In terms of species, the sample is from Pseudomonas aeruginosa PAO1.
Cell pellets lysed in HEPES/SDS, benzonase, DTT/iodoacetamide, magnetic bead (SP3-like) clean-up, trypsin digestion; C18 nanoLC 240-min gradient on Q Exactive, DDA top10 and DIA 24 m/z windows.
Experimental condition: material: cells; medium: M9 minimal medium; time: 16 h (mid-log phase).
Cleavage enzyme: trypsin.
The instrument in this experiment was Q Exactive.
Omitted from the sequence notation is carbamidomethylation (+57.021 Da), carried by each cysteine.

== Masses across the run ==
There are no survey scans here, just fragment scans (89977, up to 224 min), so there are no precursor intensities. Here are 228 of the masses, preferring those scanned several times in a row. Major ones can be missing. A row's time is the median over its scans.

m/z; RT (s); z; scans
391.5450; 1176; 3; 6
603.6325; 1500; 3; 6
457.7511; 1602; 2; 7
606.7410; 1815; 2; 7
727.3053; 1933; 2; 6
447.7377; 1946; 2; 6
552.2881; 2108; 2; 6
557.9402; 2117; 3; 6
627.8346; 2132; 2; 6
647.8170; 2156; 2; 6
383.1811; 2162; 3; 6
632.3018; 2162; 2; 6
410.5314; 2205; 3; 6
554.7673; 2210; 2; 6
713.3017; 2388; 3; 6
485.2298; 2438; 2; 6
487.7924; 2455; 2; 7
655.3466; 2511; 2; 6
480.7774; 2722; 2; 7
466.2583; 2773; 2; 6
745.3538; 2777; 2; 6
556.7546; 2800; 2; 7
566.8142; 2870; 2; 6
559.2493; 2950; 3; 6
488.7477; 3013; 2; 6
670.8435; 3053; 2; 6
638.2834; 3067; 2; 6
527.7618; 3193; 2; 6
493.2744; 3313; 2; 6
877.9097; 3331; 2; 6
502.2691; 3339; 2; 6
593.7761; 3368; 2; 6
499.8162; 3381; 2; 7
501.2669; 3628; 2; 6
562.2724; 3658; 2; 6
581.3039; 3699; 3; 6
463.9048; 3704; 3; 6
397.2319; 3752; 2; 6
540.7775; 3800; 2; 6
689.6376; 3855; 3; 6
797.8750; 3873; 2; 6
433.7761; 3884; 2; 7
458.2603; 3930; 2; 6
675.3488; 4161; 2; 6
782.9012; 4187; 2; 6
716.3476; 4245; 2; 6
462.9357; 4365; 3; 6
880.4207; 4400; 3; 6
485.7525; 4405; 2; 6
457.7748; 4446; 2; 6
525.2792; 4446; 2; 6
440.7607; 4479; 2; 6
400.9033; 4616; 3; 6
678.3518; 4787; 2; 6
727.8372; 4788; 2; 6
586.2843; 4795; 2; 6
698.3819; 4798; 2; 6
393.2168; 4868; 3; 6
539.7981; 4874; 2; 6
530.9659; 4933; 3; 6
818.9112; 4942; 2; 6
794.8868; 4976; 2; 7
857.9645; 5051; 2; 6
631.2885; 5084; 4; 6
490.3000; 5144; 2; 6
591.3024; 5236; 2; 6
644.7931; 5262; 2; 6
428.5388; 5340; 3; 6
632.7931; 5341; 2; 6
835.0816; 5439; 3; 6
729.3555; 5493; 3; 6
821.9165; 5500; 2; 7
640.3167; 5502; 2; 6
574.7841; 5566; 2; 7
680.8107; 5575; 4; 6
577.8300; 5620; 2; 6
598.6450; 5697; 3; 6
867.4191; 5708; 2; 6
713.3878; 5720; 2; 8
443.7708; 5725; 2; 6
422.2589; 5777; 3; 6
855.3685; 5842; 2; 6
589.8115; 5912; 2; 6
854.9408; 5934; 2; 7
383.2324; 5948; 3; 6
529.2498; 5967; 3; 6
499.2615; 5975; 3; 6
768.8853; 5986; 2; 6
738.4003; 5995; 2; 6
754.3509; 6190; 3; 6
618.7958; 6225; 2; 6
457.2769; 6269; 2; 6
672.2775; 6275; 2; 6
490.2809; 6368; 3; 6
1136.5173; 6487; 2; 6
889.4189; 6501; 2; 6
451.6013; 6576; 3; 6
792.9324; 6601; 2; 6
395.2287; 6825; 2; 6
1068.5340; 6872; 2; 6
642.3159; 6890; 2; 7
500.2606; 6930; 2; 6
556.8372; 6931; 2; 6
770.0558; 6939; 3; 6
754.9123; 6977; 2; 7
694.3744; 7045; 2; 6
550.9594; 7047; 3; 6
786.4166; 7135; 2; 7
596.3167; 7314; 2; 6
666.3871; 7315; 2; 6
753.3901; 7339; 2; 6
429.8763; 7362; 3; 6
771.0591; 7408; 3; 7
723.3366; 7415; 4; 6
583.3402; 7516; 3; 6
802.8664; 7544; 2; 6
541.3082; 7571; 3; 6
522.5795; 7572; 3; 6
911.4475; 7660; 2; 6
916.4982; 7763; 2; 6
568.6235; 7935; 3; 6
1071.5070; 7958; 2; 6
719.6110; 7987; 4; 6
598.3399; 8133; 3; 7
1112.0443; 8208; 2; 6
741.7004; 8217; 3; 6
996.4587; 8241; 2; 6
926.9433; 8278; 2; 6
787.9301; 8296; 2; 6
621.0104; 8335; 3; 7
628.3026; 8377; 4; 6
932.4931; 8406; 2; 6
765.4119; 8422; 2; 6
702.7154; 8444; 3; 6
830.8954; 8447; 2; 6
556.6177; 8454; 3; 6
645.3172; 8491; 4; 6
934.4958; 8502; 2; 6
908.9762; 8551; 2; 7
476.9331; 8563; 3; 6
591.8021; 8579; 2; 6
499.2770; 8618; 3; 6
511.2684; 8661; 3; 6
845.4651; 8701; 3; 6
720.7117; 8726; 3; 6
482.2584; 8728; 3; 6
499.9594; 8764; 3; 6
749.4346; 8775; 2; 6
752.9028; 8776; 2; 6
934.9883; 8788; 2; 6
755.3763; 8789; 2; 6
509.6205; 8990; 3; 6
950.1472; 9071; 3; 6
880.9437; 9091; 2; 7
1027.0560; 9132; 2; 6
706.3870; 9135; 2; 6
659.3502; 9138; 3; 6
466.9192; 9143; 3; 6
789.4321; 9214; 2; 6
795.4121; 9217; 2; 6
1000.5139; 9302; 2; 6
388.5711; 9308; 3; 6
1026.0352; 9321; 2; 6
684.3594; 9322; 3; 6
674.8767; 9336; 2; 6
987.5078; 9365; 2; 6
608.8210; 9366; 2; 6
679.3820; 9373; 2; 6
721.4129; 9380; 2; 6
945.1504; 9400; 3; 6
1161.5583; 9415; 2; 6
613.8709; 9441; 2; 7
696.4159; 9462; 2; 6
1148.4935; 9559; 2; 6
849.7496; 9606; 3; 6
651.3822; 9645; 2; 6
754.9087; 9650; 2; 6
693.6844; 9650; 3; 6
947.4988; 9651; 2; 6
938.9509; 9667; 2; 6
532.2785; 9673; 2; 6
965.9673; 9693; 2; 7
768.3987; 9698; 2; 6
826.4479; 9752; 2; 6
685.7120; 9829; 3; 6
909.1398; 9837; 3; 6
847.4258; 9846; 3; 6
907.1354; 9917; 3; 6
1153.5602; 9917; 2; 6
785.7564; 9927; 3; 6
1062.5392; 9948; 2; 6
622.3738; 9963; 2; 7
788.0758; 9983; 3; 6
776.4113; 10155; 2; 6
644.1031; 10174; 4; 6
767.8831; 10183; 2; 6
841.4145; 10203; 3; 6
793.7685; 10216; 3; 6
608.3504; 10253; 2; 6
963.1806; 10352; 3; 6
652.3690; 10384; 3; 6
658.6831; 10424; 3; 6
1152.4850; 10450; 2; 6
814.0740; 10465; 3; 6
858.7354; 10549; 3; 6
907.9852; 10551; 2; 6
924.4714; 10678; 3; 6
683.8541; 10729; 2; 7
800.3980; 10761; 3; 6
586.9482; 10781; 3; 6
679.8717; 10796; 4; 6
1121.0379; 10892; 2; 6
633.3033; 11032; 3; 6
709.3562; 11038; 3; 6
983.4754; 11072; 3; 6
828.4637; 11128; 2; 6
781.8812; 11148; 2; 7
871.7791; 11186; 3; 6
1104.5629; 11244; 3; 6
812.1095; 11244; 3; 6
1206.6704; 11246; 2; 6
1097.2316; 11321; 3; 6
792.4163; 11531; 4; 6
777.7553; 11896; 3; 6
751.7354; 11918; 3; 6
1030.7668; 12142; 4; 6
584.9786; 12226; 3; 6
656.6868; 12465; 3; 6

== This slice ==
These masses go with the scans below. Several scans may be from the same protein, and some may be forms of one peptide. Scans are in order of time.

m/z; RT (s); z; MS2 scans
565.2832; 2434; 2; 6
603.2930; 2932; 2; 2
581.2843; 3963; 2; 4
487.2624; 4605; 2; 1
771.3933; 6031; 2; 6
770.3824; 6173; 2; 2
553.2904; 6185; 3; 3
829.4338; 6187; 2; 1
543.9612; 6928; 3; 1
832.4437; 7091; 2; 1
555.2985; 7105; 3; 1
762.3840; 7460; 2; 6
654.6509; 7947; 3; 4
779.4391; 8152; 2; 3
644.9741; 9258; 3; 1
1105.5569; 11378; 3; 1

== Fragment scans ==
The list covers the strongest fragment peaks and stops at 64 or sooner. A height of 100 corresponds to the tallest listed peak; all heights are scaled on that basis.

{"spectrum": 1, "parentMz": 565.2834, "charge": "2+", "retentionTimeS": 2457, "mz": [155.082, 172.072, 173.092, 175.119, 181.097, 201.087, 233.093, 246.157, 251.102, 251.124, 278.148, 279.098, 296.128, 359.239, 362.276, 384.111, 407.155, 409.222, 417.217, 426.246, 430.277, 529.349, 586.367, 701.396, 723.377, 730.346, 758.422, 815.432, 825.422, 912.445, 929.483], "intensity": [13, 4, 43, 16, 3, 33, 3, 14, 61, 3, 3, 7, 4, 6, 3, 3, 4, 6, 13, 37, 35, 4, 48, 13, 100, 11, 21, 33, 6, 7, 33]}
Call: AENGGDGVALAR
Estimated confidence: 99%
Close rivals: none
Identified fragments: y1 (175.119); y2 (246.157); y3 (359.239); y4 (430.277); y5 (529.349); y6 (586.367); y7 (701.396); y8 (758.422); y9 (815.432); y10 (929.483); b2 (201.087); y10-17 (912.445); a2 (173.092); int NG (172.072)

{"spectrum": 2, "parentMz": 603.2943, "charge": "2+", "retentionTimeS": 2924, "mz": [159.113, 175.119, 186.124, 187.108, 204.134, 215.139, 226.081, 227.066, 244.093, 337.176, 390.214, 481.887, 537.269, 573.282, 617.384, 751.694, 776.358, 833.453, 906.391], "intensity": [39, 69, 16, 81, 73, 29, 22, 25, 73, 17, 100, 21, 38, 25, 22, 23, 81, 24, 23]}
Call: DQETDKVWGK
Estimated confidence: 99%
Close rivals: none
Identified fragments: y2 (204.134); y3 (390.214); y7 (833.453); b2 (244.093); y2-18 (186.124); y2-17 (187.108); y9-17^2 (537.269); b2-18 (226.081); b2-17 (227.066)

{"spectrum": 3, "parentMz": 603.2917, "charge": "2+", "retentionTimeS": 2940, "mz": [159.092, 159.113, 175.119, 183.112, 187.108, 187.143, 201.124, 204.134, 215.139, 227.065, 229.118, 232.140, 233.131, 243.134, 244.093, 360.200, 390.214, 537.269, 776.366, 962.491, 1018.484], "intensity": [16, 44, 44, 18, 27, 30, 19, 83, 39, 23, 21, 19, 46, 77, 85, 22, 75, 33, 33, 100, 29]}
The same precursor as scan 2 and at about the same time. The peaks in common include scan 2's b2, y2 and y3.
Call: DQETDKVWGK
Estimated confidence: 90%
Close rivals: none
Identified fragments: y2 (204.134); y3 (390.214); y8 (962.491); b2 (244.093); y2-17 (187.108); y9-17^2 (537.269); b2-17 (227.065); imm W (159.092)

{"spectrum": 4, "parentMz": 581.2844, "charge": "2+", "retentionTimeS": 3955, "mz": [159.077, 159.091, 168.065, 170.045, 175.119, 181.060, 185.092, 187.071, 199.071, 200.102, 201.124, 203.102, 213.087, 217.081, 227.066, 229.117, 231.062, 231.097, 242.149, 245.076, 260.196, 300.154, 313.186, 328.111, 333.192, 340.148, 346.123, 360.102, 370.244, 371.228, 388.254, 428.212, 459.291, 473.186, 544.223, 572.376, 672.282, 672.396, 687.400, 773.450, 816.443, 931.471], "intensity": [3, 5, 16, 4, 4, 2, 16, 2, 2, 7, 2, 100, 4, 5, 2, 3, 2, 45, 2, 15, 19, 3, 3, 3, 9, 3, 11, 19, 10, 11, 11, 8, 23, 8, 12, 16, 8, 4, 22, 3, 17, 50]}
Call: TEDEDLAQIK
Estimated confidence: 99%
Close rivals: none
Identified fragments: y2 (260.196); y3 (388.254); y4 (459.291); y5 (572.376); y6 (687.400); y7 (816.443); y8 (931.471); b2 (231.097); b3 (346.123); y3-18 (370.244); y3-17 (371.228); b2-18 (213.087); b3-18 (328.111); a2 (203.102); int AQ (200.102); int DL-28 (201.124); int ED-28 (217.081); int ED-18 (227.066); int DL (229.117); int QI (242.149); int ED (245.076); int DLA (300.154); int LAQ (313.186); int DED (360.102); int DLAQ (428.212); int DEDL (473.186)

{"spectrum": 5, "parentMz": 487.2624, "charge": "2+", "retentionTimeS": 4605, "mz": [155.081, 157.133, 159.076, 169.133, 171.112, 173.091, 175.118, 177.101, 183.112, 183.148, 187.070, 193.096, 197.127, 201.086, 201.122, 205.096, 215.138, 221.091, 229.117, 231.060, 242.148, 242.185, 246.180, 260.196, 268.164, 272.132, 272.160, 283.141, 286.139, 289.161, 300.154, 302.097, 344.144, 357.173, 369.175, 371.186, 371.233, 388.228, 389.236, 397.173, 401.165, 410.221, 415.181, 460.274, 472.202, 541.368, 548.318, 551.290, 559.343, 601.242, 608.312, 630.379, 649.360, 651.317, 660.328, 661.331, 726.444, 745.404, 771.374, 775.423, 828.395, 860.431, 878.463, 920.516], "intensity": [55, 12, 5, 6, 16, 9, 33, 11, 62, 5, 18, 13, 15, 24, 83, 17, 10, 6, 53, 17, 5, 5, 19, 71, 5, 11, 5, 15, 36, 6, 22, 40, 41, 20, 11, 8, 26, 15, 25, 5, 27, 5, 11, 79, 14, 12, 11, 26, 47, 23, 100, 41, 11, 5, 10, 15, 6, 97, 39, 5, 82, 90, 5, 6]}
Call: LDDAVAELK
Estimated confidence: 99%
Close rivals: none
Identified fragments: y2 (260.196); y3 (389.236); y4 (460.274); y5 (559.343); y6 (630.379); y7 (745.404); y8 (860.431); b2 (229.117); b3 (344.144); b4 (415.181); y2-18 (242.185); b4-18 (397.173); a2 (201.122); int DA-28 (159.076); int AV (171.112); int AE-28 (173.091); int DA (187.070); int AE (201.086); int DD (231.060); int AVA (242.148); int DAV (286.139); int VAE (300.154); int DDA (302.097); int DAVA (357.173); int DDAV (401.165)
Probably co-isolated: FGYGYVNR (2+), giving y1 (175.118); b2 (205.096); y2 (289.161); y3 (388.228); y4 (551.290); y5 (608.312); y6 (771.374); y7 (828.395)

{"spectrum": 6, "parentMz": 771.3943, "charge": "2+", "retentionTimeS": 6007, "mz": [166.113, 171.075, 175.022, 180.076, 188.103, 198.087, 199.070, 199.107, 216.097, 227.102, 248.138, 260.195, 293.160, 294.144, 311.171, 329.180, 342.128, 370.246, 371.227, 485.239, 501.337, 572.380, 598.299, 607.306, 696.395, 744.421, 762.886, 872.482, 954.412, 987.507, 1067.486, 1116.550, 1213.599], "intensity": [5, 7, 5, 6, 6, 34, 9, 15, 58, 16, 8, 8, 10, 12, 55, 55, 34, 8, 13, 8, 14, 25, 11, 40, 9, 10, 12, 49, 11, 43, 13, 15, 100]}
Call: QSLPEDGAGDALQIK
Estimated confidence: 99%
Close rivals: none
Identified fragments: y2 (260.195); y4 (501.337); y5 (572.380); y7 (744.421); y9 (872.482); y10 (987.507); y11 (1116.550); y12 (1213.599); y12^2 (607.306); b2 (216.097); b3 (329.180); y3-18 (370.246); y3-17 (371.227); y12-18^2 (598.299); b2-18 (198.087); b2-17 (199.070); b3-18 (311.171); a2 (188.103); int PE-28 (199.107); int PE (227.102); int PED (342.128)

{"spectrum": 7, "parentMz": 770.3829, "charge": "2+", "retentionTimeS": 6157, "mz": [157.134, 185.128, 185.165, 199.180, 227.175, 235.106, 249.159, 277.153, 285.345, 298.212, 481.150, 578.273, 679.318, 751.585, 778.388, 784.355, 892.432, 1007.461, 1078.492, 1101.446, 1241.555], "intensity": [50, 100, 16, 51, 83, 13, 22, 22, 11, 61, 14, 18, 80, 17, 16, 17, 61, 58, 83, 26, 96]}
Call: AILYADNVTGSMQR as its M+1 isotope
Estimated confidence: 90%
Close rivals: none
Identified fragments: y5 (578.273); y6 (679.318); y7 (778.388); y8 (892.432); y9 (1007.461); y10 (1078.492); y11 (1241.555); b2 (185.128); b3 (298.212); a2 (157.134); int IL-28 (199.180); int IL (227.175); int YA (235.106); int LY-28 (249.159); int LY (277.153)

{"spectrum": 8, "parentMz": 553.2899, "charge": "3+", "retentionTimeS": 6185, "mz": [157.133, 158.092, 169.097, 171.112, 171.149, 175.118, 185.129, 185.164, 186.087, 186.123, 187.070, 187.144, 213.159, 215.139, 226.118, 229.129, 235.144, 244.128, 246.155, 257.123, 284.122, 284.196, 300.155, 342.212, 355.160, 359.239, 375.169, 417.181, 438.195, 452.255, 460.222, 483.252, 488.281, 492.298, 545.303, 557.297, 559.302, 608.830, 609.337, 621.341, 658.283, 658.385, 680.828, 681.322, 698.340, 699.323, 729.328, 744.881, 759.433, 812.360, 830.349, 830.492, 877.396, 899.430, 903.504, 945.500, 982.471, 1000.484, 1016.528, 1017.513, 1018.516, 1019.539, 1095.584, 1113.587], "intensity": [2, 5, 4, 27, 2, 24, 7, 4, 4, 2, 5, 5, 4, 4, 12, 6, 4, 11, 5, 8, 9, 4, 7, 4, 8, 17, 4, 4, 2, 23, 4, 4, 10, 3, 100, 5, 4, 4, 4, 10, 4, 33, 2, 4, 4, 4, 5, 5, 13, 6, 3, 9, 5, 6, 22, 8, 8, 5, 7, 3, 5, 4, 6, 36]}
Call: AVMDKPADATLGELAR
Estimated confidence: 99%
Close rivals: none
Identified fragments: y1 (175.118); y2 (246.155); y3 (359.239); y4 (488.281); y5 (545.303); y6 (658.385); y7 (759.433); y9 (945.500); y10 (1016.528); y11 (1113.587); y11^2 (557.297); y12^2 (621.341); b2 (171.112); b4 (417.181); b9 (899.430); y1-17 (158.092); y2-17 (229.129); y3-17 (342.212); y11-18 (1095.584); b10-18 (982.471); b14-17^2 (698.340); int LA-28 (157.133); int PA (169.097); int LA (185.129); int AD (187.070); int TL-28 (187.144); int TL (215.139); int DK (244.128); int PAD (284.122); int LGE (300.155); int PADA (355.160); int MDK (375.169)

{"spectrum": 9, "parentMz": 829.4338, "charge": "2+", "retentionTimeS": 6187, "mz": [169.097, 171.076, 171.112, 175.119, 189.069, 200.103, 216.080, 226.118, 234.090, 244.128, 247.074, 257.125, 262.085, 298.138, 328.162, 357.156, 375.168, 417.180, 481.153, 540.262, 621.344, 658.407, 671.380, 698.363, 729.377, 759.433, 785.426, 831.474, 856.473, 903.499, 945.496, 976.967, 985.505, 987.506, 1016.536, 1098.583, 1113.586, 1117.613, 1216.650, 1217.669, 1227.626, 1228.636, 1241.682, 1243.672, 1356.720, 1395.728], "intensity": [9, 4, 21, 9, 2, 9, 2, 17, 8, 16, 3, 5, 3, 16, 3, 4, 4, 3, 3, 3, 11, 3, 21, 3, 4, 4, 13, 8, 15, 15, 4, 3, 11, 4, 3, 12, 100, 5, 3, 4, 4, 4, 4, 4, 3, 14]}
Same neutral mass as scan 8, at another charge and at about the same time. Recurring here: that scan's b2, b4, y1, y7, y9, y10, y11 and y12^2.
Call: AVMDKPADATLGELAR
Estimated confidence: 99%
Close rivals: none
Identified fragments: y1 (175.119); y7 (759.433); y9 (945.496); y10 (1016.536); y11 (1113.586); y12 (1241.682); y12^2 (621.344); y13 (1356.720); b2 (171.112); b4 (417.180); int MDK (375.168)
Probably co-isolated: CTPAELEANPGAALSR (2+), giving b2 (262.085); y7 (671.380); y8 (785.426); y10 (985.505); y11 (1098.583); y12 (1227.626); y14 (1395.728)

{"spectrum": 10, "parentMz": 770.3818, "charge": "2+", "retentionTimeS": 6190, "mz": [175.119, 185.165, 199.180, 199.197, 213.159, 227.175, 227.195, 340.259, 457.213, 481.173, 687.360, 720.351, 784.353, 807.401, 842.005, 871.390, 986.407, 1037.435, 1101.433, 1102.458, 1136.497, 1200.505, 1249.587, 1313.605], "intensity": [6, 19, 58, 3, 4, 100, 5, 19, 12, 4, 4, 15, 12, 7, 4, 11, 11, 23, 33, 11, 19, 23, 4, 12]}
Call: ILIVDDSPTEM(ox)YK
Estimated confidence: 99%
Close rivals: none
Identified fragments: y3 (457.213); y6 (784.353); y7 (871.390); y8 (986.407); y9 (1101.433); y10 (1200.505); y11 (1313.605); b2 (227.175); b3 (340.259); y6-64 (720.351); y9-64 (1037.435); y11-64 (1249.587); a2 (199.180); int IV-28 (185.165); int IV (213.159)

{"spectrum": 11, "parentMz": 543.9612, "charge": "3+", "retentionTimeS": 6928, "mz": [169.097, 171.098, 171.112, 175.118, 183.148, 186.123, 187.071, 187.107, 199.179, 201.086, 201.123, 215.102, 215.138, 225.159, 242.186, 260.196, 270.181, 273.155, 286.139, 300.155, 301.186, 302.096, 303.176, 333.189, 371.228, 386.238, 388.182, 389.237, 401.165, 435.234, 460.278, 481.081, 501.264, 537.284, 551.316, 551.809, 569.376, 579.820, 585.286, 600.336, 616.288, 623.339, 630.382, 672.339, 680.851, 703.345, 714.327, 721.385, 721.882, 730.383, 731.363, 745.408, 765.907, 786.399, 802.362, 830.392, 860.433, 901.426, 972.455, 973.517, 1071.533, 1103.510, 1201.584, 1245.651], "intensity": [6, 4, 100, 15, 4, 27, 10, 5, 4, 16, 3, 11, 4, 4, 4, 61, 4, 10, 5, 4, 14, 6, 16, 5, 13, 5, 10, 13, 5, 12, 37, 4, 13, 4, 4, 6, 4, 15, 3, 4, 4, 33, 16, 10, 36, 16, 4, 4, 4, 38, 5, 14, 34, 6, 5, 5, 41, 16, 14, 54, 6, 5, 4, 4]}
Relative to scan 5, this peptide measures about 656.35 Da heavier. The peaks in common include that scan's y2, y3, y4, y6, y7 and y8. Shifted by that mass: that scan's b4 to 1071.533 (b11 here).
Call: VAVDSGKLDDAVAELK
Estimated confidence: 99%
Close rivals: none
Identified fragments: y2 (260.196); y3 (389.237); y4 (460.278); y6 (630.382); y7 (745.408); y8 (860.433); y9 (973.517); y10^2 (551.316); y11^2 (579.820); y12^2 (623.339); y13^2 (680.851); y14^2 (730.383); y15^2 (765.907); b2 (171.112); b3 (270.181); b11 (1071.533); y3-18 (371.228); y13-17^2 (672.339); y14-18^2 (721.385); a3 (242.186); int GK (186.123); int DA (187.071); int VD-28 (187.107); int AE (201.086); int VD (215.102); int SGK (273.155); int AVD (286.139); int VAE (300.155); int DDA (302.096); int SGKL (386.238); int DSGK (388.182); int DDAV (401.165); y14-18^2 13C (721.882)

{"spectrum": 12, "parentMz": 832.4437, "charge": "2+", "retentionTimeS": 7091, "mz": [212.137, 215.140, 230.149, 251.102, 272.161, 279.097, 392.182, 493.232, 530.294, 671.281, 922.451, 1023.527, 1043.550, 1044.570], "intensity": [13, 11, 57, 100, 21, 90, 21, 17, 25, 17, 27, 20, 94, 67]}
Call: DYLTKPVDEETLLK
Estimated confidence: 90%
Close rivals: none
Identified fragments: y9 (1043.550); b2 (279.097); b3 (392.182); b4 (493.232); a2 (251.102); int TK-18 (212.137); int LT (215.140); int TK (230.149)

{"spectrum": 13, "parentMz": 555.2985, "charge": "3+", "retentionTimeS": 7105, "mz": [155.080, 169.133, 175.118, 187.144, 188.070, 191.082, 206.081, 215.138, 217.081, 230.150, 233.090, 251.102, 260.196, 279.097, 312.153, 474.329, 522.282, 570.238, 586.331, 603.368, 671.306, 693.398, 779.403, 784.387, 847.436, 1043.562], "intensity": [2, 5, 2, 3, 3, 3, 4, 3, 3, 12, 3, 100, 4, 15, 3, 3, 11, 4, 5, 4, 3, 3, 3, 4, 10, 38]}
Call: DYLTKPVDEETLLK
Estimated confidence: 99%
Close rivals: none
Identified fragments: y2 (260.196); y3^2 (187.144); y4 (474.329); y5 (603.368); y7 (847.436); y9 (1043.562); y9^2 (522.282); y10^2 (586.331); y12^2 (693.398); b2 (279.097); a2 (251.102); int LT (215.138); int TK (230.150); int PVD (312.153); int PVDEE (570.238)

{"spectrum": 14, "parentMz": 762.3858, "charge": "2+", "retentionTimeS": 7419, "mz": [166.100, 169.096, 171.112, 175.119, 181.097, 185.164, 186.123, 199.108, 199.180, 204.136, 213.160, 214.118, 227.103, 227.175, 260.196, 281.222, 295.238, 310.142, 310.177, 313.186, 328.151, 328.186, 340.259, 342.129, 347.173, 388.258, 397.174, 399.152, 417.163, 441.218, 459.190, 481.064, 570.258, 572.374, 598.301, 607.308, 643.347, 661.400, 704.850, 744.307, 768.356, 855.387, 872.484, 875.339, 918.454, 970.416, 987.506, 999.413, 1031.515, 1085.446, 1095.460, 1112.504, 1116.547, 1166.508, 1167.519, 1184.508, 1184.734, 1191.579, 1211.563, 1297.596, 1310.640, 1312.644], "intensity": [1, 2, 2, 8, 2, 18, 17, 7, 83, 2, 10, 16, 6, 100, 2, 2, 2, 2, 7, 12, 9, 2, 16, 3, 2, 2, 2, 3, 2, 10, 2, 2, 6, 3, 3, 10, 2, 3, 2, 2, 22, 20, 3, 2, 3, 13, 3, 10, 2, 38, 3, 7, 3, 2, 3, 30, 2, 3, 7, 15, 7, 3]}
Relative to scan 10, this peptide measures about 15.99 Da lighter. Recurring here: that scan's b2 and b3. Shifted by that mass: that scan's y3 to 441.218, y6 to 768.356, y7 to 855.387, y8 to 970.416, y9 to 1085.446.
Call: ILIVDDSPTEMYK
Estimated confidence: 99%
Close rivals: none
Identified fragments: y2 (310.177); y3 (441.218); y4 (570.258); y6 (768.356); y7 (855.387); y8 (970.416); y9 (1085.446); y10 (1184.508); y11 (1297.596); b2 (227.175); b3 (340.259); y10-18 (1166.508); a2 (199.180); int PT-28 (171.112); int PT-18 (181.097); int IV-28 (185.164); int PT (199.108); int IV (213.160); int PTE (328.151); int IVD (328.186); int VDDS (417.163); int PTEM (459.190); y10-18 13C (1167.519)

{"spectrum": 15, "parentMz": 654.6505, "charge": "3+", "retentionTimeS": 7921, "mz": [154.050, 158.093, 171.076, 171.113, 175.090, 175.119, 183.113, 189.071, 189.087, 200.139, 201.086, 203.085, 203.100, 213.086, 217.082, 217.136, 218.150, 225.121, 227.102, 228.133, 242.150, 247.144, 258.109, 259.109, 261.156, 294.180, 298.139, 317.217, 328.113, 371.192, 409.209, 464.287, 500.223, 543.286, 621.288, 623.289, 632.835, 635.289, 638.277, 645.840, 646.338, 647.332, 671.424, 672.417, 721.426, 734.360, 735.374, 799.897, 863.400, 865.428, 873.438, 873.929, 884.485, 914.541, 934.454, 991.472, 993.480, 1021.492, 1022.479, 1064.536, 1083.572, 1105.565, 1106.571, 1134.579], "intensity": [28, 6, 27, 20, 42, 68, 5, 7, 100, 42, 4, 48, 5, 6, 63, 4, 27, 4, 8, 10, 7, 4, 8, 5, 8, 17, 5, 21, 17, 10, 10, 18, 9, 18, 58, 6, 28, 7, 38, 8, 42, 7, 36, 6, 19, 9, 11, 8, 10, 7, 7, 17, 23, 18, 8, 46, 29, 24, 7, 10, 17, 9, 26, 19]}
Call: SEFGGTHYAQYGSLFVAK
Estimated confidence: 90%
Close rivals: none
Identified fragments: y2 (218.150); y3 (317.217); y4 (464.287); y7 (721.426); y8 (884.485); y10 (1083.572); y15^2 (799.897); y16^2 (873.438); b2 (217.082); y2-18 (200.139); y13-17^2 (734.360); a2 (189.087); int HYAQ (500.223)

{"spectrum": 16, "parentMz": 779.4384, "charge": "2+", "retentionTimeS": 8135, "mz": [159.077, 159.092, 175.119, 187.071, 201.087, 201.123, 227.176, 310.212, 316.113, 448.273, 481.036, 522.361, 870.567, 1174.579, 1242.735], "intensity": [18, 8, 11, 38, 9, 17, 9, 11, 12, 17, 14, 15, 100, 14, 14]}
Call: DAETSAIPVIIVTTK
Estimated confidence: 90%
Close rivals: none
Identified fragments: y4 (448.273); y8 (870.567); b2 (187.071); b3 (316.113); a2 (159.077); int AE (201.087); int VT (201.123); int II (227.176); int IPV (310.212); int PVIIV (522.361)

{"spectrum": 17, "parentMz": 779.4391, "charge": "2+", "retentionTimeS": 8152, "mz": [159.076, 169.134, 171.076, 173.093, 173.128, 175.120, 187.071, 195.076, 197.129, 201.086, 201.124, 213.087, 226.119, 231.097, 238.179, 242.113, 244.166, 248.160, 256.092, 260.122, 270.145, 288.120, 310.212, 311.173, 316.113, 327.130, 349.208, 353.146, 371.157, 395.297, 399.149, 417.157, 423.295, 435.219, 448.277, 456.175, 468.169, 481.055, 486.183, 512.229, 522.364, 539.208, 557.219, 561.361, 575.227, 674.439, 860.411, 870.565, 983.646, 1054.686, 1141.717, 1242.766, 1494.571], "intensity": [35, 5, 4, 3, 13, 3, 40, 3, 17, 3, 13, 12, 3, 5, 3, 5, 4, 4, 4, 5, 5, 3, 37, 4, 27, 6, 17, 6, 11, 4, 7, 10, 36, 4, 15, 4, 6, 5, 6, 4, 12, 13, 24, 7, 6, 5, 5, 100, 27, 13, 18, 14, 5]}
Same precursor as scan 16 and at about the same time. The peaks in common include that scan's b2, b3, y4 and y8.
Call: DAETSAIPVIIVTTK
Estimated confidence: 99%
Close rivals: none
Identified fragments: y2 (248.160); y3 (349.208); y4 (448.277); y5 (561.361); y6 (674.439); y8 (870.565); y9 (983.646); y10 (1054.686); y11 (1141.717); y12 (1242.766); b2 (187.071); b3 (316.113); b4 (417.157); b6 (575.227); b4-18 (399.149); b5-18 (486.183); b6-18 (557.219); a2 (159.076); a3 (288.120); int PV-28 (169.134); int AE-28 (173.093); int VT-28 (173.128); int PV (197.129); int AE (201.086); int VT (201.124); int ET-18 (213.087); int ET (231.097); int TSA-18 (242.113); int TSA (260.122); int IPV (310.212); int IPVI (423.295); int PVIIV (522.364)

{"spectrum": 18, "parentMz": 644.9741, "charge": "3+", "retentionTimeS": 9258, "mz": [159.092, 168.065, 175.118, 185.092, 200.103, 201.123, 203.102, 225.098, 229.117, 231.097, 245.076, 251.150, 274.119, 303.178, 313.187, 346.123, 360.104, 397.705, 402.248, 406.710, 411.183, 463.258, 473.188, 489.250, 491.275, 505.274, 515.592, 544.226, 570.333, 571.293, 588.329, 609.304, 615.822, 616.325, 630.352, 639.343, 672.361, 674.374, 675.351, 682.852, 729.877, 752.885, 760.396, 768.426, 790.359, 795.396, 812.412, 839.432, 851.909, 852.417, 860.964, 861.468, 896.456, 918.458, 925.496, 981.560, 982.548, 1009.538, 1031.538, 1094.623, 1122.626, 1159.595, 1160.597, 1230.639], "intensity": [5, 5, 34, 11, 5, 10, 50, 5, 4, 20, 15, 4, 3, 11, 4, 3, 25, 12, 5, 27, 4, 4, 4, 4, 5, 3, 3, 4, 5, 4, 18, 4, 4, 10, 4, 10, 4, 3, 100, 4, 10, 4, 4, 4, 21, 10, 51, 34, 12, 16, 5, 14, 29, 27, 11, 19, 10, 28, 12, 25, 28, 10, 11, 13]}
Against scan 4, this peptide measures about 771.35 Da heavier. The peaks in common include that scan's b2 and b3. Moved by the same mass: that scan's y2 to 1031.538 (y7 here), y3 to 1159.595 (y8 here), y4 to 1230.639 (y9 here).
Call: TEDEDLAQIKDWWQR
Estimated confidence: 99%
Close rivals: none
Identified fragments: y1 (175.118); y2 (303.178); y3 (489.250); y5 (790.359); y6 (918.458); y7 (1031.538); y8 (1159.595); y9 (1230.639); y9^2 (615.822); y10^2 (672.361); y11^2 (729.877); y13^2 (851.909); b2 (231.097); b3 (346.123); y8-18^2 (571.293); a2 (203.102); int LAQ (313.187); int DED (360.104); int DEDL (473.188); imm W (159.092); y13^2 13C (852.417); y8 13C (1160.597)

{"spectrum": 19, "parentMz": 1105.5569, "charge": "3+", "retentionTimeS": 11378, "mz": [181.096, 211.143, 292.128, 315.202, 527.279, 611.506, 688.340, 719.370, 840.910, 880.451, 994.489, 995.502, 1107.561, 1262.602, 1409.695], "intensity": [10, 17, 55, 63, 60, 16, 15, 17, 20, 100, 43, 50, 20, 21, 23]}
Call: YQTNQAQGASIVYQQLIETALNPAGQPDPAK
Estimated confidence: 60%
Close rivals: none
Identified fragments: y3 (315.202); y5 (527.279); y9 (880.451); y10 (994.489); y11 (1107.561); b2 (292.128)

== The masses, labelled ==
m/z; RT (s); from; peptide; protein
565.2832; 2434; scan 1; AENGGDGVALAR; pilH
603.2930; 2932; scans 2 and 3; DQETDKVWGK; pilH
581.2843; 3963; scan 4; TEDEDLAQIK; Ancillary SecYEG translocon subunit (Q9HXJ6)
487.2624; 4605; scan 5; LDDAVAELK; Ancillary SecYEG translocon subunit (Q9HXJ6)
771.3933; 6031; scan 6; QSLPEDGAGDALQIK; Ancillary SecYEG translocon subunit (Q9HXJ6)
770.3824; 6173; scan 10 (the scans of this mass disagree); ILIVDDSPTEM(ox)YK; pilH
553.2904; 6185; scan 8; AVMDKPADATLGELAR; Ancillary SecYEG translocon subunit (Q9HXJ6)
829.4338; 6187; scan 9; AVMDKPADATLGELAR; Ancillary SecYEG translocon subunit (Q9HXJ6)
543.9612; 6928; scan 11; VAVDSGKLDDAVAELK; Ancillary SecYEG translocon subunit (Q9HXJ6)
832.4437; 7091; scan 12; DYLTKPVDEETLLK; pilH
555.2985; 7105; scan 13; DYLTKPVDEETLLK; pilH
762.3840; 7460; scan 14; ILIVDDSPTEMYK; pilH
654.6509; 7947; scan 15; SEFGGTHYAQYGSLFVAK; Ancillary SecYEG translocon subunit (Q9HXJ6)
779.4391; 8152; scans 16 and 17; DAETSAIPVIIVTTK; pilH
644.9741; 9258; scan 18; TEDEDLAQIKDWWQR; Ancillary SecYEG translocon subunit (Q9HXJ6)
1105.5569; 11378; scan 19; YQTNQAQGASIVYQQLIETALNPAGQPDPAK (uncertain); Ancillary SecYEG translocon subunit (Q9HXJ6), if the peptide is right

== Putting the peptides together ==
- Scans 1, 2, 3, 10, 12, 13, 14, 16 and 17: 5 peptides of Protein PilH (pilH, P43501). These scans cover residues 4-16, 31-42, 70-94 and 100-113 of its 121 residues.
- Scans 4, 5, 6, 8, 9, 11, 15 and 18: 7 peptides of Ancillary SecYEG translocon subunit (PA3801, Q9HXJ6). These scans cover residues 5-19, 84-133 and 191-205 of its 214 residues. Scan 19 may belong here too.